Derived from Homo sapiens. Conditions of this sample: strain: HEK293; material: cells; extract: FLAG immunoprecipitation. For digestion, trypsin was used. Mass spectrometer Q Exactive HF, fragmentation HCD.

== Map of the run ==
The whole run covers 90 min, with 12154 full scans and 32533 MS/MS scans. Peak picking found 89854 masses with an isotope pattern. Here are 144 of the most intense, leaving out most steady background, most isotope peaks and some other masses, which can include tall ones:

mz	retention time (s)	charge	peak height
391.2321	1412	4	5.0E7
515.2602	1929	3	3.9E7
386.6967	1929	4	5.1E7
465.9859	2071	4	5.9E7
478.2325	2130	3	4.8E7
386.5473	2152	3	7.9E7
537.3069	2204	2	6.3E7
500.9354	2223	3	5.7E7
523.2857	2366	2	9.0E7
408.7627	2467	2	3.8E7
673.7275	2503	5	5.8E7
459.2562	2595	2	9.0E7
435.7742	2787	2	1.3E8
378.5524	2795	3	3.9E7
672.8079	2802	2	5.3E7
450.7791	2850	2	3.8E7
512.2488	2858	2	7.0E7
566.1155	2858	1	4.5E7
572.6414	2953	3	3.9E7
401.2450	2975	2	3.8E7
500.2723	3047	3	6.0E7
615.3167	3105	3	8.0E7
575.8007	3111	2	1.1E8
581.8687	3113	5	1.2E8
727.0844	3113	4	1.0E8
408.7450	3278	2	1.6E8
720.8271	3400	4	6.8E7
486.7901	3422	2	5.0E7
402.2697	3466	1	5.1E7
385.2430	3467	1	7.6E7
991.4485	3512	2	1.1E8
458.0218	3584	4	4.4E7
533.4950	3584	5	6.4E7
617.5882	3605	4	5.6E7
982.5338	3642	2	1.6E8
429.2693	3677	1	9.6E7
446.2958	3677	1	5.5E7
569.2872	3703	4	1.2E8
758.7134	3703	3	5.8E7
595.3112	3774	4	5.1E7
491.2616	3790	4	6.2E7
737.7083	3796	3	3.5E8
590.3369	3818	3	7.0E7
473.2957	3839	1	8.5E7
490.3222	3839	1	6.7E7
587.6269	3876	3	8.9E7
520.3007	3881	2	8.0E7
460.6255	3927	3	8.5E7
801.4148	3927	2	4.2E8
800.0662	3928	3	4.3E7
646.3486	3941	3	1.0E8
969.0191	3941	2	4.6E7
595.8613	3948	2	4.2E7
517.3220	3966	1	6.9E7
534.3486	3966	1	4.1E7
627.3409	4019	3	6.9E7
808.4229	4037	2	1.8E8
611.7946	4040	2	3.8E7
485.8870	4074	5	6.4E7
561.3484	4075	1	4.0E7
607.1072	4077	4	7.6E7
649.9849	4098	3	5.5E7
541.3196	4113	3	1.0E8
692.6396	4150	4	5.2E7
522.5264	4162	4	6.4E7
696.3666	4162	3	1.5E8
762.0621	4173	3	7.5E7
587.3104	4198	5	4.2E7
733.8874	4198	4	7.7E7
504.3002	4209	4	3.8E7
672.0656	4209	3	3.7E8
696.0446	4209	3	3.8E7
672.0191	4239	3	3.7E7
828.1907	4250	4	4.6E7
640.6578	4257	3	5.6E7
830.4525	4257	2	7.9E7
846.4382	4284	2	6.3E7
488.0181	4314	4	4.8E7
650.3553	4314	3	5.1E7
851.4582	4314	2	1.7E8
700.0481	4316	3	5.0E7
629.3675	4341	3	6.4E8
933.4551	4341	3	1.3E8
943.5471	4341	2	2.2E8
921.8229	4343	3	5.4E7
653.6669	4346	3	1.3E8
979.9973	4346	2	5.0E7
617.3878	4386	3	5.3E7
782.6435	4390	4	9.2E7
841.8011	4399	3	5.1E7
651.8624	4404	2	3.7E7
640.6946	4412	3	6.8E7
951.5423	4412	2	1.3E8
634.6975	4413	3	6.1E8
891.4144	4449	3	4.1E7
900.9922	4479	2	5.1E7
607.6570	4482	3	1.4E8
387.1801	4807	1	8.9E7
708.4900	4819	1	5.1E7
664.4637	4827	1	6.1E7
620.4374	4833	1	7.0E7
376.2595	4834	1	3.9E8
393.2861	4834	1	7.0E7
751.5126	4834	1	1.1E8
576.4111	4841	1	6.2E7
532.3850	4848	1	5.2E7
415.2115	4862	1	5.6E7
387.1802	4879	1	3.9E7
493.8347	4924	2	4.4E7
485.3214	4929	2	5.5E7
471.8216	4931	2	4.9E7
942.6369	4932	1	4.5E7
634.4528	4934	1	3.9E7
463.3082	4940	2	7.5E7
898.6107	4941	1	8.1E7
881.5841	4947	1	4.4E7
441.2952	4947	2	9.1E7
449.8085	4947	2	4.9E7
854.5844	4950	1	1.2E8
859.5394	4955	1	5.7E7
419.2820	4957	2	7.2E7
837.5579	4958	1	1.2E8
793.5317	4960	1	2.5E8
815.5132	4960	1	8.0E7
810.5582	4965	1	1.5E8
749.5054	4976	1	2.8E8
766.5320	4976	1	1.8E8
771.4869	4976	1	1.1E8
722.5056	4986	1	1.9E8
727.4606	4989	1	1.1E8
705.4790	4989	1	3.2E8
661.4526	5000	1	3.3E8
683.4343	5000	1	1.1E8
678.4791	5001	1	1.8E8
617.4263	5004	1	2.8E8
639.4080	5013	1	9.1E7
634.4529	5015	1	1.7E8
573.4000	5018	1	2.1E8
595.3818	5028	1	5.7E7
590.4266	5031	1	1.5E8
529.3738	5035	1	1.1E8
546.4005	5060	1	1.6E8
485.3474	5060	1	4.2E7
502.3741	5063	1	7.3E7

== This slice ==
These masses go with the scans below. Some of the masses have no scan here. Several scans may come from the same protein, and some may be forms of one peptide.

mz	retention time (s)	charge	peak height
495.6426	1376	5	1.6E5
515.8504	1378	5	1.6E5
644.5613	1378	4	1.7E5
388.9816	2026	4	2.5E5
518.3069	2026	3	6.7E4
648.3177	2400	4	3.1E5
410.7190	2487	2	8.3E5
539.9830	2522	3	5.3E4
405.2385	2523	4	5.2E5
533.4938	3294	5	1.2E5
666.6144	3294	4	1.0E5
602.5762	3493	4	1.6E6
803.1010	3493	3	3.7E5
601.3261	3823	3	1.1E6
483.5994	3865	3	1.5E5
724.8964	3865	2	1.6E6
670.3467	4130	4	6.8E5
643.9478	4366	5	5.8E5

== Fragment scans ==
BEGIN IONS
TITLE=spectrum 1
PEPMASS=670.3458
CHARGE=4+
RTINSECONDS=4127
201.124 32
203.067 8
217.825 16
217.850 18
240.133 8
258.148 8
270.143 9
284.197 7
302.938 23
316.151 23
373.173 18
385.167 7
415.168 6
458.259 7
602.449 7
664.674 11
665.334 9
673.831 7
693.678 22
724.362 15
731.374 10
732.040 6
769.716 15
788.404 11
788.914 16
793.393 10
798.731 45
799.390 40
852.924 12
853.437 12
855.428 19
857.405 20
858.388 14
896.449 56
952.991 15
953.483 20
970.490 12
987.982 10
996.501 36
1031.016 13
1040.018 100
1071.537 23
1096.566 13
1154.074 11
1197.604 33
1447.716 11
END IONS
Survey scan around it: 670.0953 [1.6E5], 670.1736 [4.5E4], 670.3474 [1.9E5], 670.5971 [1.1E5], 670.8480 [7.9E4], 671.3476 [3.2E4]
Likeliest peptide: IGISDISSLSEKTFQTLEC[+57.0215]QHKR with an M+1 precursor, 99%
Annotation:
| m/z | ion |
|---|---|
| 857.405 | y6 |
| 970.490 | y7 |
| 1071.537 | y8 |
| 673.831 | y10++ |
| 1447.716 | y11 |
| 724.362 | y11++ |
| 788.404 | y12++ |
| 852.924 | y13++ |
| 896.449 | y14++ |
| 952.991 | y15++ |
| 996.501 | y16++ |
| 664.674 | y16+++ |
| 1040.018 | y17++ |
| 693.678 | y17+++ |
| 1096.566 | y18++ |
| 731.374 | y18+++ |
| 1154.074 | y19++ |
| 769.716 | y19+++ |
| 1197.604 | y20++ |
| 798.731 | y20+++ |
| 855.428 | y22+++ |
| 284.197 | b3 |
| 665.334 | y10-NH3++ |
| 987.982 | y16-NH3++ |
| 1031.016 | y17-H2O++ |
| 201.124 | int IS |
| 203.067 | int SD |
| 240.133 | int EK-H2O |
| 258.148 | int EK |
| 316.151 | int ISD |
| 373.173 | int GISD |
| 458.259 | int LSEK |

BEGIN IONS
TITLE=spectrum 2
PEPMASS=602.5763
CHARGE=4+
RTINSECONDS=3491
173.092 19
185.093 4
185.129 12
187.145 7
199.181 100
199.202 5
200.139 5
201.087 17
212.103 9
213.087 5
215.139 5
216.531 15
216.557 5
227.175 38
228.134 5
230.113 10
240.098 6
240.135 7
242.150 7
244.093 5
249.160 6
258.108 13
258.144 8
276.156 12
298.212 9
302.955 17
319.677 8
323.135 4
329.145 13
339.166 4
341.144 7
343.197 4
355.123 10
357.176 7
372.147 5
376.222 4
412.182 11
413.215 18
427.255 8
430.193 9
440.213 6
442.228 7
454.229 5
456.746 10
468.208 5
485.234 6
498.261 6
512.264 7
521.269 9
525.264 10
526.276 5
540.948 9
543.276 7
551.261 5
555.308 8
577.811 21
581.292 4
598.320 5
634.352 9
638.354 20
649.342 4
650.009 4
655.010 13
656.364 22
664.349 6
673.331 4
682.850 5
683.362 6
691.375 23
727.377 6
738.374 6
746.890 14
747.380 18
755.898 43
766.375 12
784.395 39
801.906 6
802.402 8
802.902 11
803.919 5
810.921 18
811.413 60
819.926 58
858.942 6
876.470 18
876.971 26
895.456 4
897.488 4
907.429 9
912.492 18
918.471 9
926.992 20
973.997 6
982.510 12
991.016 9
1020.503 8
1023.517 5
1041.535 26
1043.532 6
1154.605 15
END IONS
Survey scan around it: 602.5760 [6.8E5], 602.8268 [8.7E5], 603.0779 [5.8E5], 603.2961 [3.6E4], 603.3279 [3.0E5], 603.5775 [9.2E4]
Likeliest peptide: LIAEQTLQENLIEKGSNLHEK, 99%
Annotation:
| m/z | ion |
|---|---|
| 276.156 | y2 |
| 413.215 | y3 |
| 727.377 | y6 |
| 784.395 | y7 |
| 912.492 | y8 |
| 456.746 | y8++ |
| 1041.535 | y9 |
| 521.269 | y9++ |
| 1154.605 | y10 |
| 577.811 | y10++ |
| 634.352 | y11++ |
| 691.375 | y12++ |
| 755.898 | y13++ |
| 819.926 | y14++ |
| 876.470 | y15++ |
| 926.992 | y16++ |
| 991.016 | y17++ |
| 227.175 | b2 |
| 298.212 | b3 |
| 427.255 | b4 |
| 555.308 | b5 |
| 656.364 | b6 |
| 258.144 | y2-H2O |
| 766.375 | y7-H2O |
| 895.456 | y8-NH3 |
| 1023.517 | y9-H2O |
| 512.264 | y9-H2O++ |
| 746.890 | y13-H2O++ |
| 747.380 | y13-NH3++ |
| 810.921 | y14-H2O++ |
| 811.413 | y14-NH3++ |
| 918.471 | y16-NH3++ |
| 982.510 | y17-NH3++ |
| 638.354 | b6-H2O |
| 199.181 | a2 |
| 598.320 | prec-NH3++++ |
| 173.092 | int AE-CO |
| 185.129 | int IA |
| 187.145 | int TL-CO |
| 200.139 | int NL-CO |
| 201.087 | int AE |
| 212.103 | int QT-H2O |
| 215.139 | int TL |
| 228.134 | int NL |
| 230.113 | int QT |
| 240.098 | int EQ-H2O |
| 242.150 | int LQ |
| 244.093 | int EN |
| 258.108 | int EQ |
| 329.145 | int AEQ |
| 339.166 | int ENL-H2O |
| 343.197 | int QTL |
| 357.176 | int ENL |
| 430.193 | int AEQT |
| 442.228 | int IAEQ |
| 485.234 | int LQEN |
| 876.971 | y15++ 13C |

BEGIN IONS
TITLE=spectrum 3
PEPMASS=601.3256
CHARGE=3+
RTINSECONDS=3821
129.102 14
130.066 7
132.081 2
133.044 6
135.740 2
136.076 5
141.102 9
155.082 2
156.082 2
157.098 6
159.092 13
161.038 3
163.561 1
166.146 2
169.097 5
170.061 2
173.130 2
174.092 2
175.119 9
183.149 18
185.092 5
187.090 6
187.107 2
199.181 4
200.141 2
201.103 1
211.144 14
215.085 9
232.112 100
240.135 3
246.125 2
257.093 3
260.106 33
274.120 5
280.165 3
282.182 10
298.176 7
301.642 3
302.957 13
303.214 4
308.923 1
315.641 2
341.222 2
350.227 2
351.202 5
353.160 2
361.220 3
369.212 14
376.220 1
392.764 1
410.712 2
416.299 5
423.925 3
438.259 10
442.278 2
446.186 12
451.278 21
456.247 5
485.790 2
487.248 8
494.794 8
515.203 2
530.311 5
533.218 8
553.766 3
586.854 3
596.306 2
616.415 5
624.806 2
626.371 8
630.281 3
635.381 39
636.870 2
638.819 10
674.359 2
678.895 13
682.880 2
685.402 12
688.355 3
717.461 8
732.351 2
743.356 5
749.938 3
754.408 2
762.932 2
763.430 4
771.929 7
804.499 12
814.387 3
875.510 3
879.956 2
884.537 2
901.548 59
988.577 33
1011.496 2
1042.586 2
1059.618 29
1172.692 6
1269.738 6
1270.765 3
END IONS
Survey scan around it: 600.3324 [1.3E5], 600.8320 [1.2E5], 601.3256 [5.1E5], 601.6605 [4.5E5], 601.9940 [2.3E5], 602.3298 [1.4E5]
Likeliest peptide: C[+57.0215]VWSPLASPSTSILKR, 99%
Annotation:
| m/z | ion |
|---|---|
| 175.119 | y1 |
| 303.214 | y2 |
| 416.299 | y3 |
| 616.415 | y5 |
| 717.461 | y6 |
| 804.499 | y7 |
| 901.548 | y8 |
| 451.278 | y8++ |
| 988.577 | y9 |
| 494.794 | y9++ |
| 1059.618 | y10 |
| 530.311 | y10++ |
| 1172.692 | y11 |
| 586.854 | y11++ |
| 635.381 | y12++ |
| 678.895 | y13++ |
| 771.929 | y14++ |
| 260.106 | b2 |
| 446.186 | b3 |
| 533.218 | b4 |
| 743.356 | b6 |
| 814.387 | b7 |
| 200.141 | y3-NH3++ |
| 350.227 | y6-H2O++ |
| 485.790 | y9-H2O++ |
| 1042.586 | y10-NH3 |
| 626.371 | y12-H2O++ |
| 762.932 | y14-H2O++ |
| 763.430 | y14-NH3++ |
| 515.203 | b4-H2O |
| 133.044 | a1 |
| 232.112 | a2 |
| 157.098 | int SP-CO |
| 183.149 | int PL-CO |
| 185.092 | int SP |
| 211.144 | int PL |
| 246.125 | int WS-CO |
| 274.120 | int WS |
| 280.165 | int SPL-H2O |
| 282.182 | int PLA |
| 298.176 | int SPL |
| 369.212 | int SPLA |
| 159.092 | immonium W |

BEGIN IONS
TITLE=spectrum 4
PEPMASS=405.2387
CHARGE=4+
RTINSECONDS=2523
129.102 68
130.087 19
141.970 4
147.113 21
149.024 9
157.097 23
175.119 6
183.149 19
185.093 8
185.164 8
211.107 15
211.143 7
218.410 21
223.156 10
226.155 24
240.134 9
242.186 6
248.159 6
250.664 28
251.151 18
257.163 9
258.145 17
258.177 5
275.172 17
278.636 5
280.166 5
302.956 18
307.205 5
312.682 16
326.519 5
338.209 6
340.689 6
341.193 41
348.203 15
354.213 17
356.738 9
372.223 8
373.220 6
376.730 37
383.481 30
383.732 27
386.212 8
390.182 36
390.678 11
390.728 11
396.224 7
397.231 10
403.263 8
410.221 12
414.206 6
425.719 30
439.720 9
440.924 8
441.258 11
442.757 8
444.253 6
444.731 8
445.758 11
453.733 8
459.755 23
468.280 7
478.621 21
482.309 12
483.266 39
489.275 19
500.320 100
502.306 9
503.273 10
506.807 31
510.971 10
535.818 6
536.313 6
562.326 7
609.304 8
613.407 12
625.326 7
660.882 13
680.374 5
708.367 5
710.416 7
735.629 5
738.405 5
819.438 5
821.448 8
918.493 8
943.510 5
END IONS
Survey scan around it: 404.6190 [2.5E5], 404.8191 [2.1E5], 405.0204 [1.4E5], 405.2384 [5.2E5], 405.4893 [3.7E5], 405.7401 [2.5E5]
Likeliest peptide: SPLHIKDDVLPKQK, 99%
Annotation:
| m/z | ion |
|---|---|
| 147.113 | y1 |
| 275.172 | y2 |
| 403.263 | y3 |
| 500.320 | y4 |
| 250.664 | y4++ |
| 613.407 | y5 |
| 307.205 | y5++ |
| 356.738 | y6++ |
| 535.818 | y9++ |
| 660.882 | y11++ |
| 440.924 | y11+++ |
| 478.621 | y12+++ |
| 510.971 | y13+++ |
| 383.481 | y13++++ |
| 185.093 | b2 |
| 396.224 | b7++ |
| 453.733 | b8++ |
| 503.273 | b9++ |
| 129.102 | y1-H2O |
| 130.087 | y1-NH3 |
| 257.163 | y2-H2O |
| 258.145 | y2-NH3 |
| 482.309 | y4-H2O |
| 280.166 | b3-H2O |
| 444.731 | b8-H2O++ |
| 157.097 | a2 |
| 348.203 | int PLH |
| 354.213 | int PKQ |
| 383.732 | y13++++ 13C |
| 441.258 | y11+++ 13C |

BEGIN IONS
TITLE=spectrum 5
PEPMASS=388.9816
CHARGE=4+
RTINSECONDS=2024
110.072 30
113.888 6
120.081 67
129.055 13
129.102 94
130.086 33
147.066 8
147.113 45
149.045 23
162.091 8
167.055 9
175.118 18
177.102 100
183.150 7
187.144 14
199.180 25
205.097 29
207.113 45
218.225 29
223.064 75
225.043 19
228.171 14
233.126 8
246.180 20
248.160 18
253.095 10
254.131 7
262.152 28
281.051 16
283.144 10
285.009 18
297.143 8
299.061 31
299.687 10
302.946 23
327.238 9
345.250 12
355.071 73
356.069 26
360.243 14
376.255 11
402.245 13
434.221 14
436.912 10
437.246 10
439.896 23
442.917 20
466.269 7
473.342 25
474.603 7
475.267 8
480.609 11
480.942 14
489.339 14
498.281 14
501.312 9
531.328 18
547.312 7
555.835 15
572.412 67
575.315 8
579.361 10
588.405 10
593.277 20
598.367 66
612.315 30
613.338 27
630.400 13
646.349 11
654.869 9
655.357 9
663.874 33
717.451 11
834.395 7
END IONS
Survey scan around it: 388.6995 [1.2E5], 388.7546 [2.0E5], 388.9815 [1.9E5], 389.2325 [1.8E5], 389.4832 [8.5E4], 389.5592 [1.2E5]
Likeliest peptide: ILTDHQKEVLKTK, 99%
Annotation:
| m/z | ion |
|---|---|
| 147.113 | y1 |
| 248.160 | y2 |
| 376.255 | y3 |
| 489.339 | y4 |
| 588.405 | y5 |
| 717.451 | y6 |
| 555.835 | y9++ |
| 613.338 | y10++ |
| 663.874 | y11++ |
| 442.917 | y11+++ |
| 480.609 | y12+++ |
| 129.102 | y1-H2O |
| 130.086 | y1-NH3 |
| 654.869 | y11-H2O++ |
| 655.357 | y11-NH3++ |
| 199.180 | a2 |
| 110.072 | immonium H |
| 480.942 | y12+++ 13C |
Further peaks fit a co-eluting peptide: GFVKVVK [z=2] - b2 205.097, y2 246.180, y3 345.250, y4 473.342, b5 531.328, y5 572.412, b6 630.400

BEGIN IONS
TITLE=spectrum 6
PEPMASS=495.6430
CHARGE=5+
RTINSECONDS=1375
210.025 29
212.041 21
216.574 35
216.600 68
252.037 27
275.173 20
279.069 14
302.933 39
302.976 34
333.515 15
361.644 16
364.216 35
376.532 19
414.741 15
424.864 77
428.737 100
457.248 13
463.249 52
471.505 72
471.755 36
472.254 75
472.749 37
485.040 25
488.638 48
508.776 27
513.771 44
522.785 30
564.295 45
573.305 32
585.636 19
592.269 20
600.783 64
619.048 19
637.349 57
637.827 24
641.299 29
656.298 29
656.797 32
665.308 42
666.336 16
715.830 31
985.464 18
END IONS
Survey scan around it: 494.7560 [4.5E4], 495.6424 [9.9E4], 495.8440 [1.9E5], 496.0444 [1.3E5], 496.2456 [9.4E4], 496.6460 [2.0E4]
Likeliest peptide: RRSEVVESTTESQDKENSHQK, 90%
Annotation:
| m/z | ion |
|---|---|
| 275.173 | y2 |
| 985.464 | y8 |
| 600.783 | y10++ |
| 665.308 | y11++ |
| 715.830 | y12++ |
| 364.216 | b6++ |
| 428.737 | b7++ |
| 472.254 | b8++ |
| 522.785 | b9++ |
| 573.305 | b10++ |
| 637.827 | b11++ |
| 592.269 | y10-NH3++ |
| 656.298 | y11-H2O++ |
| 656.797 | y11-NH3++ |
| 463.249 | b8-H2O++ |
| 513.771 | b9-H2O++ |
| 564.295 | b10-H2O++ |

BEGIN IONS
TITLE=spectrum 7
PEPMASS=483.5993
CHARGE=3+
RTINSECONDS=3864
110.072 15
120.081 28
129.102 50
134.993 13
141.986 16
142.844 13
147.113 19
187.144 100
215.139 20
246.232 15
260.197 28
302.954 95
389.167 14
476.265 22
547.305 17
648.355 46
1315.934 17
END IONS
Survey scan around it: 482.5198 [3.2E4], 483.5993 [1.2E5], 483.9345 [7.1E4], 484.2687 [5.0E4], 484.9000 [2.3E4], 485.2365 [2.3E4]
Likeliest peptide: TIGDLSTLTASEIK, 90%
Annotation:
| m/z | ion |
|---|---|
| 147.113 | y1 |
| 260.197 | y2 |
| 547.305 | y5 |
| 648.355 | y6 |
| 215.139 | b2 |
| 129.102 | y1-H2O |
| 187.144 | a2 |
| 389.167 | int TASE |

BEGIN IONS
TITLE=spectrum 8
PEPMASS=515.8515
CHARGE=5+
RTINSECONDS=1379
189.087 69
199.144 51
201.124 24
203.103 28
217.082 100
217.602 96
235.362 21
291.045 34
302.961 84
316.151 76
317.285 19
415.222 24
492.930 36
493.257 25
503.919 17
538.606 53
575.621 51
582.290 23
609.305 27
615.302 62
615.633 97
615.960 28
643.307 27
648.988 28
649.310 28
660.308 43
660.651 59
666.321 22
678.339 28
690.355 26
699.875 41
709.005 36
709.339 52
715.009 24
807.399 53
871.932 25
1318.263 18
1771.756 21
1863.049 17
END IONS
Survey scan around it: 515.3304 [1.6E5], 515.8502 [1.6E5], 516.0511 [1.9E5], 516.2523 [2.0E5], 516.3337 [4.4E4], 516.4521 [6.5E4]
Likeliest peptide: SEVVESTTESQDKENSHQKKER, 90%
Annotation:
| m/z | ion |
|---|---|
| 807.399 | y13++ |
| 538.606 | y13+++ |
| 871.932 | y14++ |
| 615.302 | y15+++ |
| 648.988 | y16+++ |
| 217.082 | b2 |
| 316.151 | b3 |
| 415.222 | b4 |
| 189.087 | a2 |
| 615.633 | y15+++ 13C |

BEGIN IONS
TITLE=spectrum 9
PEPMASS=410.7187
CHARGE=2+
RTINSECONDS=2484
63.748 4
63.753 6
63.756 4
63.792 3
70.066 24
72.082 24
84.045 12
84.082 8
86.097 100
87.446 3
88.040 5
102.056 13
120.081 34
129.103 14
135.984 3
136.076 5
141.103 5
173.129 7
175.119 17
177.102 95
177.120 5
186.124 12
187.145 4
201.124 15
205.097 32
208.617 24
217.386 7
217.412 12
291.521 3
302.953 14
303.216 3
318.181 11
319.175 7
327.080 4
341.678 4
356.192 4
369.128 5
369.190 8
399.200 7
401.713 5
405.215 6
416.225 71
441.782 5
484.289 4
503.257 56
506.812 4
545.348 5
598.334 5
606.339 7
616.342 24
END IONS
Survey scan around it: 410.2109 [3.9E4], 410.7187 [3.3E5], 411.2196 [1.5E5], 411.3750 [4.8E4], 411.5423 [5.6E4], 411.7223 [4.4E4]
Likeliest peptide: GFLSPGSR, 99%
Annotation:
| m/z | ion |
|---|---|
| 175.119 | y1 |
| 319.175 | y3 |
| 416.225 | y4 |
| 208.617 | y4++ |
| 503.257 | y5 |
| 616.342 | y6 |
| 205.097 | b2 |
| 318.181 | b3 |
| 405.215 | b4 |
| 399.200 | y4-NH3 |
| 598.334 | y6-H2O |
| 177.102 | a2 |
| 401.713 | prec-H2O++ |
| 173.129 | int LS-CO |
| 201.124 | int LS |
| 70.066 | immonium P |
| 86.097 | immonium L/I |
| 120.081 | immonium F |

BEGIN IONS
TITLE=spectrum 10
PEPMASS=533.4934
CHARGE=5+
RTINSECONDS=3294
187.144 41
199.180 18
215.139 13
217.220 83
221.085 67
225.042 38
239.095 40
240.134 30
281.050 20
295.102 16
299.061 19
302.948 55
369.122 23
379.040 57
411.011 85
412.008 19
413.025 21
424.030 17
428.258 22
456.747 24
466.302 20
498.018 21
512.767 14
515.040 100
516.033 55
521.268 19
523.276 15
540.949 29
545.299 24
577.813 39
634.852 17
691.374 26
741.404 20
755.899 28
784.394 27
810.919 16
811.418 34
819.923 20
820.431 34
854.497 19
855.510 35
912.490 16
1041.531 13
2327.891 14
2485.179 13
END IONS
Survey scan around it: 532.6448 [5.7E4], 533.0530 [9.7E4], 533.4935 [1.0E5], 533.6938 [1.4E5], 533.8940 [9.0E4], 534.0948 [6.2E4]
Compared with scan 2, the neutral mass is about 256.15 Da heavier. Shared peaks include scan 2's y8, y8++, y9, y9++, y10++, y12++, y13++ and y14++.
Likeliest peptide: QKLIAEQTLQENLIEKGSNLHEK, 90%
Annotation:
| m/z | ion |
|---|---|
| 784.394 | y7 |
| 912.490 | y8 |
| 456.747 | y8++ |
| 1041.531 | y9 |
| 521.268 | y9++ |
| 577.813 | y10++ |
| 691.374 | y12++ |
| 755.899 | y13++ |
| 819.923 | y14++ |
| 810.919 | y14-H2O++ |
| 811.418 | y14-NH3++ |
| 240.134 | b2-NH3 |
| 466.302 | b4-NH3 |
| 820.431 | y14++ 13C |

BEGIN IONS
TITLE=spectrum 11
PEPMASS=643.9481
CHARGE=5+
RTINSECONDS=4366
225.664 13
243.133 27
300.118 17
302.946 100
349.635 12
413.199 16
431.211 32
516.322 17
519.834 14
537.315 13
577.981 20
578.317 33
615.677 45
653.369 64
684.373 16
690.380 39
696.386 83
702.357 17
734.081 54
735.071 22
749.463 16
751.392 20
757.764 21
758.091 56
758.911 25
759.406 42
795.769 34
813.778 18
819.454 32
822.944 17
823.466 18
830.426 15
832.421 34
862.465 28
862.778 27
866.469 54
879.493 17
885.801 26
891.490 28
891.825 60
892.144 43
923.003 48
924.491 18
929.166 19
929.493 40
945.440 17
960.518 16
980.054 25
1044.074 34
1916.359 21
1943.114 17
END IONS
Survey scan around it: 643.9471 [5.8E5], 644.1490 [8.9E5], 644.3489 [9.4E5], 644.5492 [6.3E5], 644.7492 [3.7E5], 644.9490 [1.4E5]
Likeliest peptide: ITSELSEANALELLSKLNDTIKNSDKNVR, 99%
Annotation:
| m/z | ion |
|---|---|
| 516.322 | y4 |
| 832.421 | y7 |
| 960.518 | y8 |
| 537.315 | y9++ |
| 702.357 | y12++ |
| 758.911 | y13++ |
| 822.944 | y14++ |
| 866.469 | y15++ |
| 577.981 | y15+++ |
| 923.003 | y16++ |
| 615.677 | y16+++ |
| 653.369 | y17+++ |
| 1044.074 | y18++ |
| 696.386 | y18+++ |
| 734.081 | y19+++ |
| 757.764 | y20+++ |
| 795.769 | y21+++ |
| 819.454 | y22+++ |
| 891.490 | y24+++ |
| 929.166 | y25+++ |
| 431.211 | b4 |
| 945.440 | b9 |
| 862.465 | b24+++ |
| 413.199 | b4-H2O |
| 243.133 | int EL |
| 578.317 | y15+++ 13C |
| 759.406 | y13++ 13C |
| 891.825 | y24+++ 13C |
| 929.493 | y25+++ 13C |

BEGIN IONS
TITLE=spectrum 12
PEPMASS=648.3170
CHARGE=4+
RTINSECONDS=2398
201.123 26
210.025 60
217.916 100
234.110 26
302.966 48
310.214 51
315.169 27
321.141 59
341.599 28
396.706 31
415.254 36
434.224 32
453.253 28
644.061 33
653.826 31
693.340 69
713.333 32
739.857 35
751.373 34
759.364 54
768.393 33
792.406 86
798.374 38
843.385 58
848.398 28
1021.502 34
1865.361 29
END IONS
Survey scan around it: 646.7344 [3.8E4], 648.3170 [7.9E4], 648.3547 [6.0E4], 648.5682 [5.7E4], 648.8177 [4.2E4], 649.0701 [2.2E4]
Likeliest peptide: KADPENIKSEGDGTQDIVDKSSEK, 90%
Annotation:
| m/z | ion |
|---|---|
| 693.340 | y6 |
| 792.406 | y7 |
| 396.706 | y7++ |
| 453.253 | y8++ |
| 653.826 | y12++ |
| 739.857 | y14++ |
| 759.364 | y21+++ |
| 315.169 | b3 |
| 768.393 | b7 |
| 843.385 | b16++ |
| 751.373 | b7-NH3 |
| 713.333 | b14-NH3++ |
| 644.061 | prec-NH3++++ |

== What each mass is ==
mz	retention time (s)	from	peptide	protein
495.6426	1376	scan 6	RRSEVVESTTESQDKENSHQK	RIF1
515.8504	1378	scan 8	SEVVESTTESQDKENSHQKKER	RIF1
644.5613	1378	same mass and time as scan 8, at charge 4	SEVVESTTESQDKENSHQKKER	RIF1
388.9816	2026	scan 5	ILTDHQKEVLKTK	RIF1
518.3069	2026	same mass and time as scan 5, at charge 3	ILTDHQKEVLKTK	RIF1
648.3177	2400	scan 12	KADPENIKSEGDGTQDIVDKSSEK	RIF1
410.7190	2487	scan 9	GFLSPGSR	RIF1
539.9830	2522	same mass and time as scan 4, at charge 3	SPLHIKDDVLPKQK	RIF1
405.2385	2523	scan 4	SPLHIKDDVLPKQK	RIF1
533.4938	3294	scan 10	QKLIAEQTLQENLIEKGSNLHEK	RIF1
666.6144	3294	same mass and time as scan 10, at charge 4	QKLIAEQTLQENLIEKGSNLHEK	RIF1
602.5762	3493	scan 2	LIAEQTLQENLIEKGSNLHEK	RIF1
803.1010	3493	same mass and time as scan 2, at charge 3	LIAEQTLQENLIEKGSNLHEK	RIF1
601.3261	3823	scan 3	C[+57.0215]VWSPLASPSTSILKR	RIF1
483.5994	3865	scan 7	TIGDLSTLTASEIK	RIF1
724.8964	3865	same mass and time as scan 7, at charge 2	TIGDLSTLTASEIK	RIF1
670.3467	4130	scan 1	IGISDISSLSEKTFQTLEC[+57.0215]QHKR with an M+1 precursor	RIF1
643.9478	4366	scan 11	ITSELSEANALELLSKLNDTIKNSDKNVR	RIF1

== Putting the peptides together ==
- Scans 1, 2, 3, 4, 5, 6, 7, 8, 9, 10, 11 and 12: 12 peptides of Telomere-associated protein RIF1 (RIF1, Q5UIP0). These scans cover residues 88-116, 1063-1075, 1420-1443, 1454-1488, 1505-1528, 1700-1722, 2169-2184, 2257-2264 and 2329-2342 of its 2472 residues.